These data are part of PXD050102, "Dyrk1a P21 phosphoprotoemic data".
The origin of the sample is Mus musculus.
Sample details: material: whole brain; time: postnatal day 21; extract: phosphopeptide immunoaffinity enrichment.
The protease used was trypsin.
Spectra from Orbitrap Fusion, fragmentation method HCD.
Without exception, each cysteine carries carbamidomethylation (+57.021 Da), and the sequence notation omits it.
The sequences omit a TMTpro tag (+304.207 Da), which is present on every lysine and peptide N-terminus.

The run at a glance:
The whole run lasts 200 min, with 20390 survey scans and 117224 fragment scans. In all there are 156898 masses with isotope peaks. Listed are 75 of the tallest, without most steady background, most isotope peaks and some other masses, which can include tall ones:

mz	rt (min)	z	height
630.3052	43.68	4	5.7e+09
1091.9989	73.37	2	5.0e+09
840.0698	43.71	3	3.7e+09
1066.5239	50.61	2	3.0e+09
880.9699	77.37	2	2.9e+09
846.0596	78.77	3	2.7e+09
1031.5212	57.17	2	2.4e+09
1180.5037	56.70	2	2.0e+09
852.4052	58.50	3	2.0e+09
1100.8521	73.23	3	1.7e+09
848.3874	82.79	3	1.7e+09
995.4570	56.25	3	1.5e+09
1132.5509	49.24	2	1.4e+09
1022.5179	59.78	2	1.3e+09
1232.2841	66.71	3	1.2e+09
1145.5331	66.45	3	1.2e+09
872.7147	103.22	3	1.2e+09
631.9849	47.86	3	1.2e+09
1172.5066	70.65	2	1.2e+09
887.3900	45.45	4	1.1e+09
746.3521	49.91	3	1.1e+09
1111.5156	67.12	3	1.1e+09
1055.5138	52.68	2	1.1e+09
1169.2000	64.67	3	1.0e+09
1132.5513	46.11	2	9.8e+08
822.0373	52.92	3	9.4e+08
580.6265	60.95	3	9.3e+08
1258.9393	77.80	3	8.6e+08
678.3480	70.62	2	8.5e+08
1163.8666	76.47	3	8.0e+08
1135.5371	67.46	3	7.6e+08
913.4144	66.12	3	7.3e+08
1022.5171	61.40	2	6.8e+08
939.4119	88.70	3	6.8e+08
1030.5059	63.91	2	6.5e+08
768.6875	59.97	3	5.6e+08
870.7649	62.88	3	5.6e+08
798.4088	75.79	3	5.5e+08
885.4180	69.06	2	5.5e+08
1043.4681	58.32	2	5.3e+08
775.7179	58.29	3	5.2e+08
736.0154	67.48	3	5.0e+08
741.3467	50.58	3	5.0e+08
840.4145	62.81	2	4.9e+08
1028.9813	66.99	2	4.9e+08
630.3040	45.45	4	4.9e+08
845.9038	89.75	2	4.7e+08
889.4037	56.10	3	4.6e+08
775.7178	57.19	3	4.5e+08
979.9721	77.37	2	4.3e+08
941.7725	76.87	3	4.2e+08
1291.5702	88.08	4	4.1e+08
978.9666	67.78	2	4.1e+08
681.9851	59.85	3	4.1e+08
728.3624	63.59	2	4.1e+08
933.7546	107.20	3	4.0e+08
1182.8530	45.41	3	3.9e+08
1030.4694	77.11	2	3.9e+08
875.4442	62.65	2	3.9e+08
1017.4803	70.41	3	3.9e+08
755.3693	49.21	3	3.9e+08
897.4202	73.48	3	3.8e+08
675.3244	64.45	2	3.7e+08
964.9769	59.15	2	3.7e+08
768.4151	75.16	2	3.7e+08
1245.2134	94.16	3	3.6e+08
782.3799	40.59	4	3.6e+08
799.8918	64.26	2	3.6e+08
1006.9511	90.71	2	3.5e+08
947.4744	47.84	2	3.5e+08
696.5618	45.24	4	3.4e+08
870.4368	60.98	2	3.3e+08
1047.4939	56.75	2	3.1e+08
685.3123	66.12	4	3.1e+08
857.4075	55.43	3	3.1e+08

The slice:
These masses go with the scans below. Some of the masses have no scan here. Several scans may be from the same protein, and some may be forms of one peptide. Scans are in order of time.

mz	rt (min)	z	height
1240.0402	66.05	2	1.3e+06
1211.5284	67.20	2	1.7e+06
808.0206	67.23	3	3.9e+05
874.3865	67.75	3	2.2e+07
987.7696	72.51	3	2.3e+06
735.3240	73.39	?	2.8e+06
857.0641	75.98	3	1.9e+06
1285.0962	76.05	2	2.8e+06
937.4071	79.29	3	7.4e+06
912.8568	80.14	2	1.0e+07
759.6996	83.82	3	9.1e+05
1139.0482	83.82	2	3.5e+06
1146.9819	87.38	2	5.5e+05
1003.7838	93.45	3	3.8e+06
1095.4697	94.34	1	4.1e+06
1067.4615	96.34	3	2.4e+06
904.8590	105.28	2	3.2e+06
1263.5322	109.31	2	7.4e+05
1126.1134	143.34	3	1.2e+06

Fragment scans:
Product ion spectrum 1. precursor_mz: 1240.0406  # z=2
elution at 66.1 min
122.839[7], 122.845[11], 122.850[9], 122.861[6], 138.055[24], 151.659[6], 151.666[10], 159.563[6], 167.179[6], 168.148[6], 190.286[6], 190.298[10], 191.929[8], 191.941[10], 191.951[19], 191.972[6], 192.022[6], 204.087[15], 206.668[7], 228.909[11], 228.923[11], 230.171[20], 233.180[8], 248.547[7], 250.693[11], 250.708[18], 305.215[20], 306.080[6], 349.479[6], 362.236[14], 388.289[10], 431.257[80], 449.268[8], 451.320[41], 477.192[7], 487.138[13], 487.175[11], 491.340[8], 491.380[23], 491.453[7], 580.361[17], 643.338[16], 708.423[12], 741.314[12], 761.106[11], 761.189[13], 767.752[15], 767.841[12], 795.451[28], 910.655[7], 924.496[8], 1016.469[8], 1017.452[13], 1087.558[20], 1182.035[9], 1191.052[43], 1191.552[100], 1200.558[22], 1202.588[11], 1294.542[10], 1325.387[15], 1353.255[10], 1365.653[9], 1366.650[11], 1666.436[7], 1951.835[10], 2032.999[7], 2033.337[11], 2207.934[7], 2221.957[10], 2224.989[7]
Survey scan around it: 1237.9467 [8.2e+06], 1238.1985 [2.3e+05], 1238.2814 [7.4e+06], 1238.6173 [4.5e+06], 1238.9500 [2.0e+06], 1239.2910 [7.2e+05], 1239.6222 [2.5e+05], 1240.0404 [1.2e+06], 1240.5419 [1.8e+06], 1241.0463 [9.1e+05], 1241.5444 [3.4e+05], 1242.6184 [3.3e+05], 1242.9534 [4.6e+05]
Matched peaks:
| m/z | ion |
|---|---|
| 305.22 | intact tag |
| 362.24 | b1+ |
| 431.26 | b2-H3PO4+ |
| 451.32 | y1+ |
| 580.36 | y2+ |
| 643.34 | b4-H3PO4+ |
| 708.42 | y3+ |
| 741.31 | b4+ |
| 795.45 | y4+ |
| 924.50 | y5+ |
| 1087.56 | y6+ |
| 1191.05 | p-H3PO4++ |
| 1191.55 | p-H3PO4++ iso1 |
| 1202.59 | y7+ |
| 1294.54 | b9-H3PO4+ |
| 1365.65 | y8+ |
| 1366.65 | y8+ iso1 |
Peptide: GS[+79.9663]PDEEDYDYESQEK - almost certain
Protein: Microtubule-associated protein 1B (Map1b, P14873)

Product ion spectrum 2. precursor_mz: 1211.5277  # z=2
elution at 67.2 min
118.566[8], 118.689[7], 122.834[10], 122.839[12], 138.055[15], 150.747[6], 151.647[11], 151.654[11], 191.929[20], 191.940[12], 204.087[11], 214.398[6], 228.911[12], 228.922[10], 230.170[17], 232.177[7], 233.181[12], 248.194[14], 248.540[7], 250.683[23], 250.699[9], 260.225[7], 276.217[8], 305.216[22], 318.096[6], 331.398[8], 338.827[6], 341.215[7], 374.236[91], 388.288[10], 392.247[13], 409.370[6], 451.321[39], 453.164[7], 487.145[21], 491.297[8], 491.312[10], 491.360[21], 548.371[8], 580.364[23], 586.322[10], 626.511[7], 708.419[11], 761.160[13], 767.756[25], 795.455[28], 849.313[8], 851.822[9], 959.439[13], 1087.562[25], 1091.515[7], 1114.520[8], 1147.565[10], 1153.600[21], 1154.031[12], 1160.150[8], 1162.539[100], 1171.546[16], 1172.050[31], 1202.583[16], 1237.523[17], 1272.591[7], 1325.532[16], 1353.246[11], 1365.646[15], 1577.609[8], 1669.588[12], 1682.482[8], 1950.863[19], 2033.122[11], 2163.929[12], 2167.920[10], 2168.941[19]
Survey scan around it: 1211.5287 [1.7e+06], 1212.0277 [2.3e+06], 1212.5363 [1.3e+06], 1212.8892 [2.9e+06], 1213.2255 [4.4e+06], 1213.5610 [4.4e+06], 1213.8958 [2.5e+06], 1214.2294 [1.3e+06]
Against scan 1, the neutral mass is about 57.03 Da lighter. The peaks in common include scan 1's y1+, y2+, y3+, y4+, y6+, y7+ and y8+.
Matched peaks:
| m/z | ion |
|---|---|
| 305.22 | intact tag |
| 451.32 | y1+ |
| 580.36 | y2+ |
| 586.32 | b3-H3PO4+ |
| 708.42 | y3+ |
| 795.46 | y4+ |
| 959.44 | b6-H3PO4+ |
| 1087.56 | y6+ |
| 1162.54 | p-H3PO4++ |
| 1202.58 | y7+ |
| 1237.52 | b8-H3PO4+ |
| 1365.65 | y8+ |
| 1950.86 | y13+ |
Peptide: S[+79.9663]PDEEDYDYESQEK - almost certain
Protein: Microtubule-associated protein 1B (Map1b, P14873)

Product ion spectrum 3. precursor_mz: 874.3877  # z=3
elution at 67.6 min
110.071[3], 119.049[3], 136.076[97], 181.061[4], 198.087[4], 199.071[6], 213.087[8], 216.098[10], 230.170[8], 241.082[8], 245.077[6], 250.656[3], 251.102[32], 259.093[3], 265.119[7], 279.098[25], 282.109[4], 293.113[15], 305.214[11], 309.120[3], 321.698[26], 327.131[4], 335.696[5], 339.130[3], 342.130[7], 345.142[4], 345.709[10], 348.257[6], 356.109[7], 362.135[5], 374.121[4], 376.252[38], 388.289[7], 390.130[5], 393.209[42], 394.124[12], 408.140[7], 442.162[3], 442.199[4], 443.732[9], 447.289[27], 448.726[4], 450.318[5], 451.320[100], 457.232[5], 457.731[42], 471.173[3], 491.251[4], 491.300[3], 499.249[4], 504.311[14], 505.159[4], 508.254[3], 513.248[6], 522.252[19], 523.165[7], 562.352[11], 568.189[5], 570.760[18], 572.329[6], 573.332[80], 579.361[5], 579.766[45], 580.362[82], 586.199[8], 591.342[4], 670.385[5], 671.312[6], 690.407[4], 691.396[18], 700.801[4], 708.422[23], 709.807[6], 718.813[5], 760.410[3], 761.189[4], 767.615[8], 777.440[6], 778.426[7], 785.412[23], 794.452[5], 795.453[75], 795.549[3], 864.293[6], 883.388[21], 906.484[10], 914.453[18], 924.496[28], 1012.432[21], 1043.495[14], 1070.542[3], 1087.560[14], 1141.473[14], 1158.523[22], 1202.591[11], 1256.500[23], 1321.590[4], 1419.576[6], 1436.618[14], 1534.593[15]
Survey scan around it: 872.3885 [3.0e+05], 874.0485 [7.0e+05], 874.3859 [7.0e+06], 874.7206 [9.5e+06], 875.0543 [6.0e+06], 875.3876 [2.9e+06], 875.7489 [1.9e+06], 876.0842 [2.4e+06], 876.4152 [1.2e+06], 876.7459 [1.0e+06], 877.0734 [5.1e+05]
Relative to scan 1, the neutral mass is about 142.07 Da heavier. Shared peaks include that scan's y1+, y2+, y3+, y4+, y5+, y6+ and y7+. Shifted by that mass: that scan's b1+ to 504.31 (b3+ here), b4+ to 883.39 (b6+ here).
Matched peaks:
| m/z | ion |
|---|---|
| 136.08 | imm Y |
| 198.09 | internal-SQ-H2O |
| 213.09 | internal-PD |
| 216.10 | internal-SQ |
| 241.08 | internal-EE-H2O |
| 245.08 | internal-DE |
| 251.10 | internal-DY-CO |
| 259.09 | internal-EE |
| 265.12 | internal-YE-CO |
| 279.10 | internal-DY |
| 293.11 | internal-YE |
| 305.21 | intact tag |
| 327.13 | internal-ESQ-H2O |
| 342.13 | internal-PDE |
| 345.14 | internal-ESQ |
| 345.71 | y3-H2O++ |
| 348.26 | a1+ |
| 356.11 | internal-DEE-H2O |
| 374.12 | internal-DEE |
| 376.25 | b1+ |
| 390.13 | internal-EDY-H2O |
| 394.12 | internal-DYD |
| 408.14 | internal-EDY |
| 442.16 | internal-YDY |
| 447.29 | b2+ |
| 451.32 | y1+ |
| 471.17 | internal-PDEE |
| 504.31 | b3+ |
| 523.17 | internal-EDYD |
| 562.35 | y2-H2O+ |
| 573.33 | b4-H3PO4+ |
| 580.36 | y2+ |
| 586.20 | internal-PDEED |
| 670.39 | b5-H3PO4+ |
| 671.31 | b4+ |
| 690.41 | y3-H2O+ |
| 691.40 | y3-NH3+ |
| 708.42 | y3+ |
| 777.44 | y4-H2O+ |
| 778.43 | y4-NH3+ |
| 785.41 | b6-H3PO4+ |
| 795.45 | y4+ |
| 883.39 | b6+ |
| 906.48 | y5-H2O+ |
| 914.45 | b7-H3PO4+ |
| 924.50 | y5+ |
| 1012.43 | b7+ |
| 1043.50 | b8-H3PO4+ |
| 1070.54 | y6-NH3+ |
| 1087.56 | y6+ |
| 1141.47 | b8+ |
| 1158.52 | b9-H3PO4+ |
| 1202.59 | y7+ |
| 1256.50 | b9+ |
| 1321.59 | b10-H3PO4+ |
| 1419.58 | b10+ |
| 1436.62 | b11-H3PO4+ |
| 1534.59 | b11+ |
Peptide: AAGS[+79.9663]PDEEDYDYESQEK - almost certain
Protein: Microtubule-associated protein 1B (Map1b, P14873)

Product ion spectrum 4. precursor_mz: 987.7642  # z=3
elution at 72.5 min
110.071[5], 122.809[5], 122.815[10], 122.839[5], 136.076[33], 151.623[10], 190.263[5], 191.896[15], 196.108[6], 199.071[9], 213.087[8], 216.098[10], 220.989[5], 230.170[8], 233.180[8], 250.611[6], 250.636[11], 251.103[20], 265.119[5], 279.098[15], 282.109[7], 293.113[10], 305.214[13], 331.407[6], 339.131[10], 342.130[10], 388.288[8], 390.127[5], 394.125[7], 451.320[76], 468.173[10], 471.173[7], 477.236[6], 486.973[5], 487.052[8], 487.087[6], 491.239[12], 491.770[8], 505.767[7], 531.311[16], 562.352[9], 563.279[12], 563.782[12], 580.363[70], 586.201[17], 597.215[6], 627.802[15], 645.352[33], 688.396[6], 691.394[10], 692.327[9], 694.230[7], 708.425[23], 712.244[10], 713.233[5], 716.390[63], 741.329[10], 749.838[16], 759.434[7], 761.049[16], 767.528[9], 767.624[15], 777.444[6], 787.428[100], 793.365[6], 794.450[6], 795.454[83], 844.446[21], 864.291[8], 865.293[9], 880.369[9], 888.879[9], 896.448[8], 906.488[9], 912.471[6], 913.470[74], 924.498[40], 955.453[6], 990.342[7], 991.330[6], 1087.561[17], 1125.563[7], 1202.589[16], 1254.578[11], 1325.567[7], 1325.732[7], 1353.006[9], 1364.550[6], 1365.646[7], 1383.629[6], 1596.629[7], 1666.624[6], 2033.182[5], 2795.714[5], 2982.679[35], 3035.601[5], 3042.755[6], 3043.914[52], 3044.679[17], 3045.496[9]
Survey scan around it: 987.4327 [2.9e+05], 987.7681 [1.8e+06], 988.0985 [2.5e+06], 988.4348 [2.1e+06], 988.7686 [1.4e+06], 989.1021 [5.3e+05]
Relative to scan 3, the neutral mass is about 340.13 Da heavier. Shared peaks include scan 3's y1+, y2+, y3+, y4+, y5+, y6+ and y7+. Shifted by that mass: scan 3's b1+ to 716.39 (b4+ here), b2+ to 787.43 (b5+ here), b3+ to 844.45 (b6+ here), b9+ to 1596.63 (b12+ here).
Matched peaks:
| m/z | ion |
|---|---|
| 136.08 | imm Y |
| 213.09 | internal-PD |
| 216.10 | internal-SQ |
| 251.10 | internal-DY-CO |
| 265.12 | internal-YE-CO |
| 279.10 | internal-DY |
| 293.11 | internal-YE |
| 305.21 | intact tag |
| 342.13 | internal-PDE |
| 394.13 | internal-DYD |
| 451.32 | y1+ |
| 471.17 | internal-PDEE |
| 531.31 | b2+ |
| 562.35 | y2-H2O+ |
| 580.36 | y2+ |
| 586.20 | internal-PDEED |
| 645.35 | b3+ |
| 688.40 | a4+ |
| 691.39 | y3-NH3+ |
| 708.43 | y3+ |
| 716.39 | b4+ |
| 759.43 | a5+ |
| 777.44 | y4-H2O+ |
| 787.43 | b5+ |
| 795.45 | y4+ |
| 844.45 | b6+ |
| 906.49 | y5-H2O+ |
| 913.47 | b7-H3PO4+ |
| 924.50 | y5+ |
| 1087.56 | y6+ |
| 1202.59 | y7+ |
| 1365.65 | y8+ |
| 1383.63 | b11-H3PO4+ |
| 1596.63 | b12+ |
Peptide: PENAAGS[+79.9663]PDEEDYDYESQEK - almost certain
Protein: Microtubule-associated protein 1B (Map1b, P14873)

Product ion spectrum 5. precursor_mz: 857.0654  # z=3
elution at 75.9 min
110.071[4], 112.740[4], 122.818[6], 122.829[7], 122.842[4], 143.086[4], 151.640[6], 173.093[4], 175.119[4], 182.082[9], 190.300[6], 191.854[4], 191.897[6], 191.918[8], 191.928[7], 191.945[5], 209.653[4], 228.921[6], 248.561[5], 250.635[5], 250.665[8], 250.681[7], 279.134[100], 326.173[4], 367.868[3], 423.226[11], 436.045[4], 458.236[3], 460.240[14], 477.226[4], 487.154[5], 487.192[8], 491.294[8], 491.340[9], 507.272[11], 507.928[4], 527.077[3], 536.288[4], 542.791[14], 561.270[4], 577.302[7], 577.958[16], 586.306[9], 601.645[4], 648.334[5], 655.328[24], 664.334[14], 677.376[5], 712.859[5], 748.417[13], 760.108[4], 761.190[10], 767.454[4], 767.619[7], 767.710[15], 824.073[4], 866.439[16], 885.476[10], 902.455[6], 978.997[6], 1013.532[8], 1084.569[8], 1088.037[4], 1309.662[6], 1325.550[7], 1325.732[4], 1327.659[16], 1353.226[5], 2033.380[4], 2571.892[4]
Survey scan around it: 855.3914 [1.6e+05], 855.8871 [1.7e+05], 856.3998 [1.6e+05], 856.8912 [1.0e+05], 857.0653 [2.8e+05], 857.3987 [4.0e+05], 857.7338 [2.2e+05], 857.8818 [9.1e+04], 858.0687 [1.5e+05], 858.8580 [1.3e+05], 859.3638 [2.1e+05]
Matched peaks:
| m/z | ion |
|---|---|
| 110.07 | imm H |
| 173.09 | internal-TA |
| 182.08 | y1+ |
| 279.13 | y2+ |
| 326.17 | internal-PID |
| 423.23 | internal-PPID |
| 507.27 | b7++ |
| 542.79 | b8++ |
| 577.30 | b9-H2O++ |
| 586.31 | b9++ |
| 664.33 | b11-H3PO4++ |
| 677.38 | b4+ |
| 712.86 | b12-H3PO4++ |
| 748.42 | b5+ |
| 885.48 | b6+ |
| 1013.53 | b7+ |
| 1084.57 | b8+ |
| 1327.66 | b11-H3PO4+ |
Peptide: ETAAAHQASSS[+79.9663]PPIDAATAEPY - about even or ETAAAHQASS[+79.9663]SPPIDAATAEPY - less likely or ETAAAHQAS[+79.9663]SSPPIDAATAEPY - less likely
Protein: Microtubule-associated protein 1B (Map1b, P14873)

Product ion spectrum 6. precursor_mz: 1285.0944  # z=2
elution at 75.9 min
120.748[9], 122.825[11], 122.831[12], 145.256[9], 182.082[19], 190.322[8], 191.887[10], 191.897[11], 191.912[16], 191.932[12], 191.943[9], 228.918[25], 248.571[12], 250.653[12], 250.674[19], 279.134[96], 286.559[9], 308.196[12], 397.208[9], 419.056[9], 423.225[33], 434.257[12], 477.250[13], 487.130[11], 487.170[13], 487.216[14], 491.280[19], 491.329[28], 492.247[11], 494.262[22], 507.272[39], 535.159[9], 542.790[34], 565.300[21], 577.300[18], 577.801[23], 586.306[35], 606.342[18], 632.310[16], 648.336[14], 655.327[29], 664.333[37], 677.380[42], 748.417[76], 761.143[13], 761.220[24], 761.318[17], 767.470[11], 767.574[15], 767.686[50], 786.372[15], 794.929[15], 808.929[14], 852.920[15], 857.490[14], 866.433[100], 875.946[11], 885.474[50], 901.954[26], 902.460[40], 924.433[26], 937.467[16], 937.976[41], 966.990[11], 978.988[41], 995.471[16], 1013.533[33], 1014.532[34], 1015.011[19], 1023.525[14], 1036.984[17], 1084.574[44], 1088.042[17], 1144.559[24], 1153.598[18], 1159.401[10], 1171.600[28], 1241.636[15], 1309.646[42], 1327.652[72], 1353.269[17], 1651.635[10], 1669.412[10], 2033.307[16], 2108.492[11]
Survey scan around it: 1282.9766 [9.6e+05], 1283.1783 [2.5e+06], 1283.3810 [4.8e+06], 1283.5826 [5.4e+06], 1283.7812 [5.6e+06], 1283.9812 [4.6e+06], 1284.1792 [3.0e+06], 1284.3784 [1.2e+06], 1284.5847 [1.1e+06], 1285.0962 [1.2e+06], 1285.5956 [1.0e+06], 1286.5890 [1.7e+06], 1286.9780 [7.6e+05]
Matched peaks:
| m/z | ion |
|---|---|
| 182.08 | y1+ |
| 279.13 | y2+ |
| 308.20 | internal-PPI |
| 397.21 | internal-PIDA |
| 423.23 | internal-PPID |
| 434.26 | b1+ |
| 494.26 | internal-PPIDA |
| 565.30 | internal-PPIDAA |
| 606.34 | b3+ |
| 664.33 | b11-H3PO4++ |
| 677.38 | b4+ |
| 748.42 | b5+ |
| 885.47 | b6+ |
| 924.43 | b15++ |
| 995.47 | b17++ |
| 1013.53 | b7+ |
| 1014.53 | b7+ iso1 |
| 1036.98 | b18-H2O++ |
| 1084.57 | b8+ |
| 1144.56 | y11+ |
| 1153.60 | b9-H2O+ |
| 1171.60 | b9+ |
| 1327.65 | b11-H3PO4+ |
Peptide: ETAAAHQASSS[+79.9663]PPIDAATAEPY - more likely than not or ETAAAHQASS[+79.9663]SPPIDAATAEPY - less likely
Protein: Microtubule-associated protein 1B (Map1b, P14873)

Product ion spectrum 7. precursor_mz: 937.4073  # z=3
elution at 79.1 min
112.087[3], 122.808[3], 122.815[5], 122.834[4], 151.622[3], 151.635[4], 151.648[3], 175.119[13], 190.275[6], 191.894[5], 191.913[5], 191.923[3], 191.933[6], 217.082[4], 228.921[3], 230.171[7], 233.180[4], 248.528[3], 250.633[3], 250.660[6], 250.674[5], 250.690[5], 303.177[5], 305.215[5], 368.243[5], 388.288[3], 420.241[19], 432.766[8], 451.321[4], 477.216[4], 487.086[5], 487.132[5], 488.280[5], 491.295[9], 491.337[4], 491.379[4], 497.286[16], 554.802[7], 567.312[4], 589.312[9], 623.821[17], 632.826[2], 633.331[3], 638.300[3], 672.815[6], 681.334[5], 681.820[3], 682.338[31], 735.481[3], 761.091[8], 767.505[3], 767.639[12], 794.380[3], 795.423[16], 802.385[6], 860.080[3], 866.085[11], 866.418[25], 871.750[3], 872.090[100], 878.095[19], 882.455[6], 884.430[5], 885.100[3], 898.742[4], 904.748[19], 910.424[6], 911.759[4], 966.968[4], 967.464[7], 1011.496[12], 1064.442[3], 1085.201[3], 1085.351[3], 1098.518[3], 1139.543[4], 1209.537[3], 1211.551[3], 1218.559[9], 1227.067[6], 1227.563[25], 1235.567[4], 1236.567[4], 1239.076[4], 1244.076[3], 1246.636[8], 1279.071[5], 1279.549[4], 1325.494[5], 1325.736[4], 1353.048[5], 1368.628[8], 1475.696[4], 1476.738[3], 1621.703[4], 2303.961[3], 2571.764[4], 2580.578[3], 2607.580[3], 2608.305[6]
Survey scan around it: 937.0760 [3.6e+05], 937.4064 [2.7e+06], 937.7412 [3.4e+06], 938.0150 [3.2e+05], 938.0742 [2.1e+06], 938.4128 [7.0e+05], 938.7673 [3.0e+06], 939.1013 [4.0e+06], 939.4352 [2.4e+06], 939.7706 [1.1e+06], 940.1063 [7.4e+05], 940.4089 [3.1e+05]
Matched peaks:
| m/z | ion |
|---|---|
| 112.09 | imm R-NH3 |
| 175.12 | y1+ |
| 303.18 | y2+ |
| 305.22 | intact tag |
| 368.24 | y3++ |
| 420.24 | b1+ |
| 432.77 | y4++ |
| 488.28 | y5-H2O++ |
| 497.29 | y5++ |
| 554.80 | y6++ |
| 567.31 | b2+ |
| 589.31 | y7-H3PO4++ |
| 638.30 | y7++ |
| 672.82 | y8-H3PO4++ |
| 682.34 | b3+ |
| 735.48 | y3+ |
| 795.42 | b4+ |
| 882.46 | b5+ |
| 904.75 | p-H3PO4+++ |
| 1011.50 | b6+ |
| 1236.57 | b8-NH3+ |
| 1368.63 | b9+ |
Peptide: DFDISEQNDS[+79.9663]S[+79.9663]DEEKQR - almost certain
Protein: DnaJ homolog subfamily C member 1 (Dnajc1, Q61712)

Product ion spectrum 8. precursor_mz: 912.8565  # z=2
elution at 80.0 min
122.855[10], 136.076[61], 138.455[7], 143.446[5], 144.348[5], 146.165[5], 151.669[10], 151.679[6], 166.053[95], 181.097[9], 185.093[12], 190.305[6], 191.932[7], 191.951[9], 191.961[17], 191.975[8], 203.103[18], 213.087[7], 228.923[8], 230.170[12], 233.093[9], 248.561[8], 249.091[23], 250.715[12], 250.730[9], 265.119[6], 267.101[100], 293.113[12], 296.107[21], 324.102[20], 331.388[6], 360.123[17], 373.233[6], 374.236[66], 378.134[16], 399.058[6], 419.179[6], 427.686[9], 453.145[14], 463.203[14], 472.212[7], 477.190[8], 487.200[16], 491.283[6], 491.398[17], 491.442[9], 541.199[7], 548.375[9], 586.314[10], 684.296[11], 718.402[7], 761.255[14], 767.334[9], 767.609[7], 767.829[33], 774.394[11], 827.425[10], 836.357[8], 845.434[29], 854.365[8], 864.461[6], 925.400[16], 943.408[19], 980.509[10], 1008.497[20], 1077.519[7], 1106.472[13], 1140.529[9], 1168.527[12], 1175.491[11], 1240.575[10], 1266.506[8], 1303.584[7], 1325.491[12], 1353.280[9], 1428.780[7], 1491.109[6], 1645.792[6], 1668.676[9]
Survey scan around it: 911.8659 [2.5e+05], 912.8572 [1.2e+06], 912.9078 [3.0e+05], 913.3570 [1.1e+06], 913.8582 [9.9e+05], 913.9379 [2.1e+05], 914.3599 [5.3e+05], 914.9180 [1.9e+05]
Matched peaks:
| m/z | ion |
|---|---|
| 136.08 | imm Y |
| 166.05 | y1+ |
| 185.09 | internal-PD-CO |
| 203.10 | y2-CH4SO+ |
| 213.09 | internal-PD |
| 249.09 | y2-H2O+ |
| 265.12 | internal-YE-CO |
| 267.10 | y2+ |
| 293.11 | internal-YE |
| 296.11 | internal-YC-CO |
| 324.10 | internal-YC |
| 378.13 | y3-H2O+ |
| 453.15 | internal-CYE |
| 472.21 | b1+ |
| 541.20 | y4-H2O+ |
| 586.31 | b3-H3PO4+ |
| 684.30 | b3+ |
| 767.33 | b4-H2O+ |
| 774.39 | b5-H3PO4+ |
| 845.43 | b6-H3PO4+ |
| 854.37 | b5-H2O+ |
| 925.40 | b6-H2O+ |
| 943.41 | b6+ |
| 1008.50 | b7-H3PO4+ |
| 1106.47 | b7+ |
| 1168.53 | b8-H3PO4+ |
| 1266.51 | b8+ |
Peptide: S[+79.9663]PDTSAYCYETM[+15.9949] - almost certain
Protein: Microtubule-associated protein 1B (Map1b, P14873)

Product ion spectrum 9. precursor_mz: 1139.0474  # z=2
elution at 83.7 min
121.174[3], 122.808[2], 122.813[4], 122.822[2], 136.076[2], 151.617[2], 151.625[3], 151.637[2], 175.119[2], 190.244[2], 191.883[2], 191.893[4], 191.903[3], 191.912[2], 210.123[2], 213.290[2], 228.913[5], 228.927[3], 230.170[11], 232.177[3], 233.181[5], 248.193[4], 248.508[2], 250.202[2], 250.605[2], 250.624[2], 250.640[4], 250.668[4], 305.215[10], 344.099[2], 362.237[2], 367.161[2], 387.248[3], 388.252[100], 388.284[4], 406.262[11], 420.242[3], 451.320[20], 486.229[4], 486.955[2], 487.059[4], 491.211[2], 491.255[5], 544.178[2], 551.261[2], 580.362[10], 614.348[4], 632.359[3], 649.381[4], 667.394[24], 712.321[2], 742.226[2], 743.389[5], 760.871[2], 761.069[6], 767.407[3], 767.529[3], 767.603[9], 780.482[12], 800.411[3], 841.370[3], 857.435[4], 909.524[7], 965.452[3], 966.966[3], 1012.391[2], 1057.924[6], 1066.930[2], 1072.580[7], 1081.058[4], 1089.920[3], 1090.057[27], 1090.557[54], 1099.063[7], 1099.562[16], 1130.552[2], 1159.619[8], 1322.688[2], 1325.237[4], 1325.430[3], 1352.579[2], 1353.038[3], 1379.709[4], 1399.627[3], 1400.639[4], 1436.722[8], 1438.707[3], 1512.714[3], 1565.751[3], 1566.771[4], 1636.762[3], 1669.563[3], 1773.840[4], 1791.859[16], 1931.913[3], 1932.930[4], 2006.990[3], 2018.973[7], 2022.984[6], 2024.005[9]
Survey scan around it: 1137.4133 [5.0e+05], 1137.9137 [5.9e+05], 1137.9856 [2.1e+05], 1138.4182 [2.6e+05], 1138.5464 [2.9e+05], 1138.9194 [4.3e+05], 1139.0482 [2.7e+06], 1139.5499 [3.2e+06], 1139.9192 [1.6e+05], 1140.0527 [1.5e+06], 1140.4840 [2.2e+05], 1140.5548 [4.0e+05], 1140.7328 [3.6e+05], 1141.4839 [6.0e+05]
Matched peaks:
| m/z | ion |
|---|---|
| 136.08 | imm Y |
| 305.22 | intact tag |
| 451.32 | y1+ |
| 486.23 | b1+ |
| 580.36 | y2+ |
| 614.35 | b3-H3PO4+ |
| 649.38 | y3-H2O+ |
| 667.39 | y3+ |
| 712.32 | b3+ |
| 743.39 | b4-H3PO4+ |
| 780.48 | y4+ |
| 800.41 | b5-H3PO4+ |
| 841.37 | b4+ |
| 857.44 | b6-H3PO4+ |
| 909.52 | y5+ |
| 1072.58 | y6+ |
| 1090.06 | p-H3PO4++ |
| 1090.56 | p-H3PO4++ iso1 |
| 1159.62 | y7+ |
| 1322.69 | y8+ |
| 1379.71 | y9+ |
| 1399.63 | b10-H3PO4+ |
| 1400.64 | b10-H3PO4+ iso1 |
| 1436.72 | y10+ |
| 1512.71 | b11-H3PO4+ |
| 1565.75 | y11+ |
| 1773.84 | y13-H2O+ |
| 1791.86 | y13+ |
Peptide: T[+79.9663]PEEGGYSYEISEK - almost certain
Protein: Microtubule-associated protein 1B (Map1b, P14873)

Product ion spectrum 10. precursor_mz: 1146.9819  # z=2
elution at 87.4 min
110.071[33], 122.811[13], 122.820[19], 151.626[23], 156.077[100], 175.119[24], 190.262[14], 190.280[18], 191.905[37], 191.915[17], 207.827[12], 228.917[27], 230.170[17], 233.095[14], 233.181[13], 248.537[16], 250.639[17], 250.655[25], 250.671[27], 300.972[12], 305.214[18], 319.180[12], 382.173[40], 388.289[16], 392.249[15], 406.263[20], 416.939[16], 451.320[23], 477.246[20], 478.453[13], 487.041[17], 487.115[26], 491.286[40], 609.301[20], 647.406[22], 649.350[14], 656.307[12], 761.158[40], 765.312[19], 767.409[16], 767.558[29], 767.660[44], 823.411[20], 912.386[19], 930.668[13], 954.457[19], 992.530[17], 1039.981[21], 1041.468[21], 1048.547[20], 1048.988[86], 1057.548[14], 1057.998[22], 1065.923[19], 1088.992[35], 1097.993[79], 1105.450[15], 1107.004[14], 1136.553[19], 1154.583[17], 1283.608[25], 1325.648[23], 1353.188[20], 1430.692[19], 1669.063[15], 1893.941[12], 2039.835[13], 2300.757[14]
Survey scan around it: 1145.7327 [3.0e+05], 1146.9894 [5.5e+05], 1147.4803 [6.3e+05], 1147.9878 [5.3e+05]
Matched peaks:
| m/z | ion |
|---|---|
| 110.07 | imm H |
| 156.08 | y1+ |
| 305.21 | intact tag |
| 382.17 | y3+ |
| 392.25 | b1+ |
| 649.35 | b3+ |
| 765.31 | y7-H3PO4+ |
| 823.41 | b5+ |
| 912.39 | y8-H3PO4+ |
| 954.46 | b6+ |
| 1041.47 | b7+ |
| 1097.99 | p-H3PO4++ |
| 1136.55 | b8-H2O+ |
| 1154.58 | b8+ |
| 1283.61 | b9+ |
| 1430.69 | b10+ |
Peptide: SEQSSMSIEFGQES[+79.9663]PEH - almost certain
Protein: Microtubule-associated protein 1B (Map1b, P14873)

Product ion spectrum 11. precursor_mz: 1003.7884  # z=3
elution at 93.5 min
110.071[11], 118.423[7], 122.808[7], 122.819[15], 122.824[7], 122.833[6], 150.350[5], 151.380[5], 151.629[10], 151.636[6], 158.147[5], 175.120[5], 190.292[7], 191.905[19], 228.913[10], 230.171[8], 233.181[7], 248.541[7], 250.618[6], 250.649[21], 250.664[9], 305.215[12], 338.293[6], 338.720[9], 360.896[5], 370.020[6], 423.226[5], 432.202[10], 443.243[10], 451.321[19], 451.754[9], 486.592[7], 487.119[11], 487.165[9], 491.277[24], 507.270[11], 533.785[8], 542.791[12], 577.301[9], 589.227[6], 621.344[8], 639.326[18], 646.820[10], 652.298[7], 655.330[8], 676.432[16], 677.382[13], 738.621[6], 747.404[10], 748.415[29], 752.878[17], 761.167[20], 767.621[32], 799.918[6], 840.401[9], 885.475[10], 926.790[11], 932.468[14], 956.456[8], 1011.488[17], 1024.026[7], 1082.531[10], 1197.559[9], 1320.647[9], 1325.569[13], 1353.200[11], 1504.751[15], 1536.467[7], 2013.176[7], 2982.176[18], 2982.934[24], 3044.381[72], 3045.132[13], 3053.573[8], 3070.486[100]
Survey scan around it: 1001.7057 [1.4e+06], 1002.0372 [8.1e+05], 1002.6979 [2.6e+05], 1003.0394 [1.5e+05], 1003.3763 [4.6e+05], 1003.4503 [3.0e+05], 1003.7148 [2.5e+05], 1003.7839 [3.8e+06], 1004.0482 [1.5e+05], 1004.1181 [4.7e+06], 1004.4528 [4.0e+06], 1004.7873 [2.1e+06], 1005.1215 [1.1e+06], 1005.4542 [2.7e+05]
Matched peaks:
| m/z | ion |
|---|---|
| 110.07 | imm H |
| 175.12 | y1+ |
| 305.22 | intact tag |
| 423.23 | internal-PPID |
| 443.24 | b6++ |
| 507.27 | b7++ |
| 533.79 | b8-H2O++ |
| 542.79 | b8++ |
| 577.30 | b9-H3PO4++ |
| 639.33 | y5+ |
| 646.82 | y12-H2O++ |
| 677.38 | b4+ |
| 748.42 | b5+ |
| 752.88 | y14++ |
| 885.48 | b6+ |
| 1011.49 | y9+ |
| 1082.53 | y10+ |
| 1197.56 | y11+ |
| 1504.75 | y14+ |
Peptide: ETAAAHQAS[+79.9663]SS[+79.9663]PPIDAATAEPYGFR - more likely than not or ETAAAHQAS[+79.9663]S[+79.9663]SPPIDAATAEPYGFR - less likely or ETAAAHQASS[+79.9663]S[+79.9663]PPIDAATAEPYGFR - less likely
Protein: Microtubule-associated protein 1B (Map1b, P14873)

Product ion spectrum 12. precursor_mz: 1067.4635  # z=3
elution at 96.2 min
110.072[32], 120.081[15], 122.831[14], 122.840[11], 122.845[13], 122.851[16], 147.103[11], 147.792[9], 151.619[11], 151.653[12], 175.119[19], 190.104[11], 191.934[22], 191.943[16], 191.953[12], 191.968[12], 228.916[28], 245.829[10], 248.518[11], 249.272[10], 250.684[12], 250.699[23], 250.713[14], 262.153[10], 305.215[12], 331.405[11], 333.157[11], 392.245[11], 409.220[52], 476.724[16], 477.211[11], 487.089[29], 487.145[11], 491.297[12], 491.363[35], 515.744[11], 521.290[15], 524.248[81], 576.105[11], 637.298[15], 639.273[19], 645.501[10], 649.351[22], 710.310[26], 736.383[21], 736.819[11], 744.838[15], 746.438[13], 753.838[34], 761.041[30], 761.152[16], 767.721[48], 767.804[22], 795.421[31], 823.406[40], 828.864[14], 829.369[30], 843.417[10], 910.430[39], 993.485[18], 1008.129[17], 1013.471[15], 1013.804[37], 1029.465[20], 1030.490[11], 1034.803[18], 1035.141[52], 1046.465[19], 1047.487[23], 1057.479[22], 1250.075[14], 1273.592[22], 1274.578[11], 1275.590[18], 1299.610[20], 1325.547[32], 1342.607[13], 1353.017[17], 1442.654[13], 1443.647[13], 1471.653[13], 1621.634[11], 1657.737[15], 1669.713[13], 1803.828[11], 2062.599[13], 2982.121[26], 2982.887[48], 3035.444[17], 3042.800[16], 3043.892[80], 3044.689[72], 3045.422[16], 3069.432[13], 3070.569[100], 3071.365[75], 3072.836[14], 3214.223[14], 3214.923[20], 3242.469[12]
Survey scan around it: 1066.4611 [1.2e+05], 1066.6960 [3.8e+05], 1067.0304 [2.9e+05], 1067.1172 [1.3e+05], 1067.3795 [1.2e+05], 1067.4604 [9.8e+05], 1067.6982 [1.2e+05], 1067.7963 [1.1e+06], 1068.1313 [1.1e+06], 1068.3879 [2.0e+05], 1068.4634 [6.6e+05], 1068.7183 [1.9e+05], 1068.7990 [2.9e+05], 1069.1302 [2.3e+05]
Against scan 10, this peptide measures about 907.42 Da heavier. The peaks in common include scan 10's b1+, b3+ and b5+.
Matched peaks:
| m/z | ion |
|---|---|
| 110.07 | imm H |
| 120.08 | imm F |
| 175.12 | y1+ |
| 262.15 | y2+ |
| 305.22 | intact tag |
| 392.25 | b1+ |
| 409.22 | y3+ |
| 521.29 | b2+ |
| 524.25 | y4+ |
| 649.35 | b3+ |
| 736.38 | b4+ |
| 744.84 | y13-NH3++ |
| 795.42 | a5+ |
| 823.41 | b5+ |
| 1034.80 | p-H3PO4+++ |
| 1035.14 | p-H3PO4+++ iso1 |
| 1046.47 | y9-NH3+ |
Peptide: SEQSSMS[+79.9663]IEFGQESPEHSLAMDFSR - about even or SEQSSMSIEFGQESPEHS[+79.9663]LAMDFSR - less likely or SEQSSMSIEFGQES[+79.9663]PEHSLAMDFSR - less likely
Protein: Microtubule-associated protein 1B (Map1b, P14873)

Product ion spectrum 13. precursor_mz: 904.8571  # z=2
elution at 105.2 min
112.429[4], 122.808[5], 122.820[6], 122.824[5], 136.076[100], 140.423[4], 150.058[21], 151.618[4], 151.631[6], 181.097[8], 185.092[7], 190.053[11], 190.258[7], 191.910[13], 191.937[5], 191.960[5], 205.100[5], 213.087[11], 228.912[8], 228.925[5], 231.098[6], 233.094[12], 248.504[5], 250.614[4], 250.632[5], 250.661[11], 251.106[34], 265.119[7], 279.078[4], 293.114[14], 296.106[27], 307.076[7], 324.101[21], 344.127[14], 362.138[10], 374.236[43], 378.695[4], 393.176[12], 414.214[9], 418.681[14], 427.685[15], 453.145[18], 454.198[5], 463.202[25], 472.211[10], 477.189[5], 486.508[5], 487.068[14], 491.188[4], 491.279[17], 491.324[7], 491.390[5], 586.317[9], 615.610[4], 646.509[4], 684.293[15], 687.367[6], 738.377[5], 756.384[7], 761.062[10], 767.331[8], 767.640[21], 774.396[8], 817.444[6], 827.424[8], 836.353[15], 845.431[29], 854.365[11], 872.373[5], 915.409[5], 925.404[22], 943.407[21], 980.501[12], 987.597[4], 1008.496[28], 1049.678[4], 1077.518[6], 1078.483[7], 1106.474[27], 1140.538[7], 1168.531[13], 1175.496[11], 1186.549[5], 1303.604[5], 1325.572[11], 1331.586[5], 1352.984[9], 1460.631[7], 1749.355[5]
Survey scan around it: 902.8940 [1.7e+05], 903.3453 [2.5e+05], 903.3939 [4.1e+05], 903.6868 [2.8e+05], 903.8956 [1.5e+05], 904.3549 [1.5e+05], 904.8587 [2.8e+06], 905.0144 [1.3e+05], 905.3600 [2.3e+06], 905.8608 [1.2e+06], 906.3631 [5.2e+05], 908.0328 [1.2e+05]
Compared with scan 8, the neutral mass is about 16.00 Da lighter. Shared peaks include that scan's b1+, b3+, b6+ and b7+. Moved by the same mass: that scan's y1+ to 150.06, y2+ to 251.11.
Matched peaks:
| m/z | ion |
|---|---|
| 136.08 | imm Y |
| 150.06 | y1+ |
| 233.09 | y2-H2O+ |
| 251.11 | y2+ |
| 362.14 | y3-H2O+ |
| 453.15 | internal-CYE |
| 472.21 | b1+ |
| 586.32 | b3-H3PO4+ |
| 684.29 | b3+ |
| 687.37 | b4-H3PO4+ |
| 767.33 | b4-H2O+ |
| 774.40 | b5-H3PO4+ |
| 845.43 | b6-H3PO4+ |
| 854.37 | b5-H2O+ |
| 872.37 | b5+ |
| 915.41 | a6+ |
| 925.40 | b6-H2O+ |
| 943.41 | b6+ |
| 1008.50 | b7-H3PO4+ |
| 1078.48 | a7+ |
| 1106.47 | b7+ |
| 1168.53 | b8-H3PO4+ |
| 1331.59 | b9-H3PO4+ |
| 1460.63 | b10-H3PO4+ |
Peptide: S[+79.9663]PDTSAYCYETM - almost certain
Protein: Microtubule-associated protein 1B (Map1b, P14873)

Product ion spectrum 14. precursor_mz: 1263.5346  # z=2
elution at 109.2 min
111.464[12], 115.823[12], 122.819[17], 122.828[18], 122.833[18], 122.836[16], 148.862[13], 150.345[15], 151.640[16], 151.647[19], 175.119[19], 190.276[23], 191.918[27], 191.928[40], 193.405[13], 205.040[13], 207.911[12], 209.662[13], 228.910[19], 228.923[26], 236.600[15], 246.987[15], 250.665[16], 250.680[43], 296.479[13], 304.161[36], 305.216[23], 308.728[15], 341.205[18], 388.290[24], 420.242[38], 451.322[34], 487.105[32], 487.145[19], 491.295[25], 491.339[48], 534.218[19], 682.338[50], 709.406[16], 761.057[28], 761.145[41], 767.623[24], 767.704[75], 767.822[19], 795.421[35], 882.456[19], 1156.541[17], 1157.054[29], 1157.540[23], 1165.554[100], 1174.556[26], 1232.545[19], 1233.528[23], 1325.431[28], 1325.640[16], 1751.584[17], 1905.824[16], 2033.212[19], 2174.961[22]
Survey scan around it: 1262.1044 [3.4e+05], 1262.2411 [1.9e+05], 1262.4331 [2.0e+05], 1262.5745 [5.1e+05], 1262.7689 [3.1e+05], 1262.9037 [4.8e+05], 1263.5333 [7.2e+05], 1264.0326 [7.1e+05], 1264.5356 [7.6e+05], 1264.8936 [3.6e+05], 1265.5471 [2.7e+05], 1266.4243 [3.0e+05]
Relative to scan 7, the neutral mass is about 284.15 Da lighter. Shared peaks include that scan's b1+, b3+, b4+ and b5+.
Matched peaks:
| m/z | ion |
|---|---|
| 305.22 | intact tag |
| 420.24 | b1+ |
| 451.32 | y1+ |
| 682.34 | b3+ |
| 709.41 | y3+ |
| 795.42 | b4+ |
| 882.46 | b5+ |
Peptide: DFDISEQNDS[+79.9663]S[+79.9663]DEEK - about even
Protein: DnaJ homolog subfamily C member 1 (Dnajc1, Q61712), if the peptide is right

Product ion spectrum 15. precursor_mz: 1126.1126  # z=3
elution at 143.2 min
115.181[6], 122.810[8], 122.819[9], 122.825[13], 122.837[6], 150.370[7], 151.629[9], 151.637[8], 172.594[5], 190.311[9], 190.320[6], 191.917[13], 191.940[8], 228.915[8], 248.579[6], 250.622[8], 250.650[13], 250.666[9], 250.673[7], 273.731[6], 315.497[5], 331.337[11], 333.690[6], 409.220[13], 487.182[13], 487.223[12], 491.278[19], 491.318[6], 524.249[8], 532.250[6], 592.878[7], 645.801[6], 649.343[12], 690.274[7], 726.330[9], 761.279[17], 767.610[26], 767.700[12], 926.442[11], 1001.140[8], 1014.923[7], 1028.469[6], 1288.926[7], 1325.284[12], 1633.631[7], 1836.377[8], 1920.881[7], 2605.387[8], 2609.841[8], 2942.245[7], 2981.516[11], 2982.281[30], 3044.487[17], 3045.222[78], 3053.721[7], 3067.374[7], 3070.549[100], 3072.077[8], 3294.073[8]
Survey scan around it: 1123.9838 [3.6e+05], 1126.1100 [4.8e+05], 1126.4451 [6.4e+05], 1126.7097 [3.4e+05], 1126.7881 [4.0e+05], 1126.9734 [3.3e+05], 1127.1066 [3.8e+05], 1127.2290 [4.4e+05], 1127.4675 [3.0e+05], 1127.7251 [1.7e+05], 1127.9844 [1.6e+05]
Matched peaks:
| m/z | ion |
|---|---|
| 409.22 | y3+ |
| 524.25 | y4+ |
| 532.25 | y9++ |
| 649.34 | b3+ |
| 726.33 | y6+ |
| 926.44 | y8+ |
| 1014.92 | y17-H2O++ |
Peptide: SEQS[+79.9663]SM[+15.9949]S[+79.9663]IEFGQES[+79.9663]PEHSLAMDFSR - less likely or SEQS[+79.9663]S[+79.9663]M[+15.9949]SIEFGQES[+79.9663]PEHSLAMDFSR - less likely or SEQSS[+79.9663]M[+15.9949]S[+79.9663]IEFGQES[+79.9663]PEHSLAMDFSR - less likely or SEQS[+79.9663]S[+79.9663]M[+15.9949]S[+79.9663]IEFGQESPEHSLAMDFSR - less likely
Protein: Microtubule-associated protein 1B (Map1b, P14873), if the peptide is right

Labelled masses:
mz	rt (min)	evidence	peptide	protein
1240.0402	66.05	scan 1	GS[+79.9663]PDEEDYDYESQEK	Map1b
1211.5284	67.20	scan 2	S[+79.9663]PDEEDYDYESQEK	Map1b
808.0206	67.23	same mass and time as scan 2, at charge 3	S[+79.9663]PDEEDYDYESQEK	Map1b
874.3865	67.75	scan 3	AAGS[+79.9663]PDEEDYDYESQEK	Map1b
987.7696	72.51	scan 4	PENAAGS[+79.9663]PDEEDYDYESQEK	Map1b
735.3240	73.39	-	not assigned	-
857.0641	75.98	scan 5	ETAAAHQASSS[+79.9663]PPIDAATAEPY (site uncertain)	Map1b
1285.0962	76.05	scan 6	ETAAAHQASSS[+79.9663]PPIDAATAEPY (site uncertain)	Map1b
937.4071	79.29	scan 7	DFDISEQNDS[+79.9663]S[+79.9663]DEEKQR	Dnajc1
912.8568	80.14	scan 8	S[+79.9663]PDTSAYCYETM[+15.9949]	Map1b
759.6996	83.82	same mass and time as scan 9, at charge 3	T[+79.9663]PEEGGYSYEISEK	Map1b
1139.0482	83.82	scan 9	T[+79.9663]PEEGGYSYEISEK	Map1b
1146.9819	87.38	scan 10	SEQSSMSIEFGQES[+79.9663]PEH	Map1b
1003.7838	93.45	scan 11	ETAAAHQAS[+79.9663]SS[+79.9663]PPIDAATAEPYGFR (site uncertain)	Map1b
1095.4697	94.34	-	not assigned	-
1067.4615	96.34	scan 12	SEQSSMS[+79.9663]IEFGQESPEHSLAMDFSR (site uncertain)	Map1b
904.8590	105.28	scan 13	S[+79.9663]PDTSAYCYETM	Map1b
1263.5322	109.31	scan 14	DFDISEQNDS[+79.9663]S[+79.9663]DEEK (uncertain)	Dnajc1, if the peptide is right
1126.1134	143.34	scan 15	SEQS[+79.9663]SM[+15.9949]S[+79.9663]IEFGQES[+79.9663]PEHSLAMDFSR (only a guess)	Map1b, if the peptide is right

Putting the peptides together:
- Scans 1, 2, 3, 4, 5, 6, 8, 9, 10, 11, 12 and 13: 10 peptides of Microtubule-associated protein 1B (Map1b, P14873). These scans cover residues 1636-1660, 1805-1829, 1871-1890, 1945-1958 and 2030-2041 of its 2464 residues. Scan 15 may belong here too.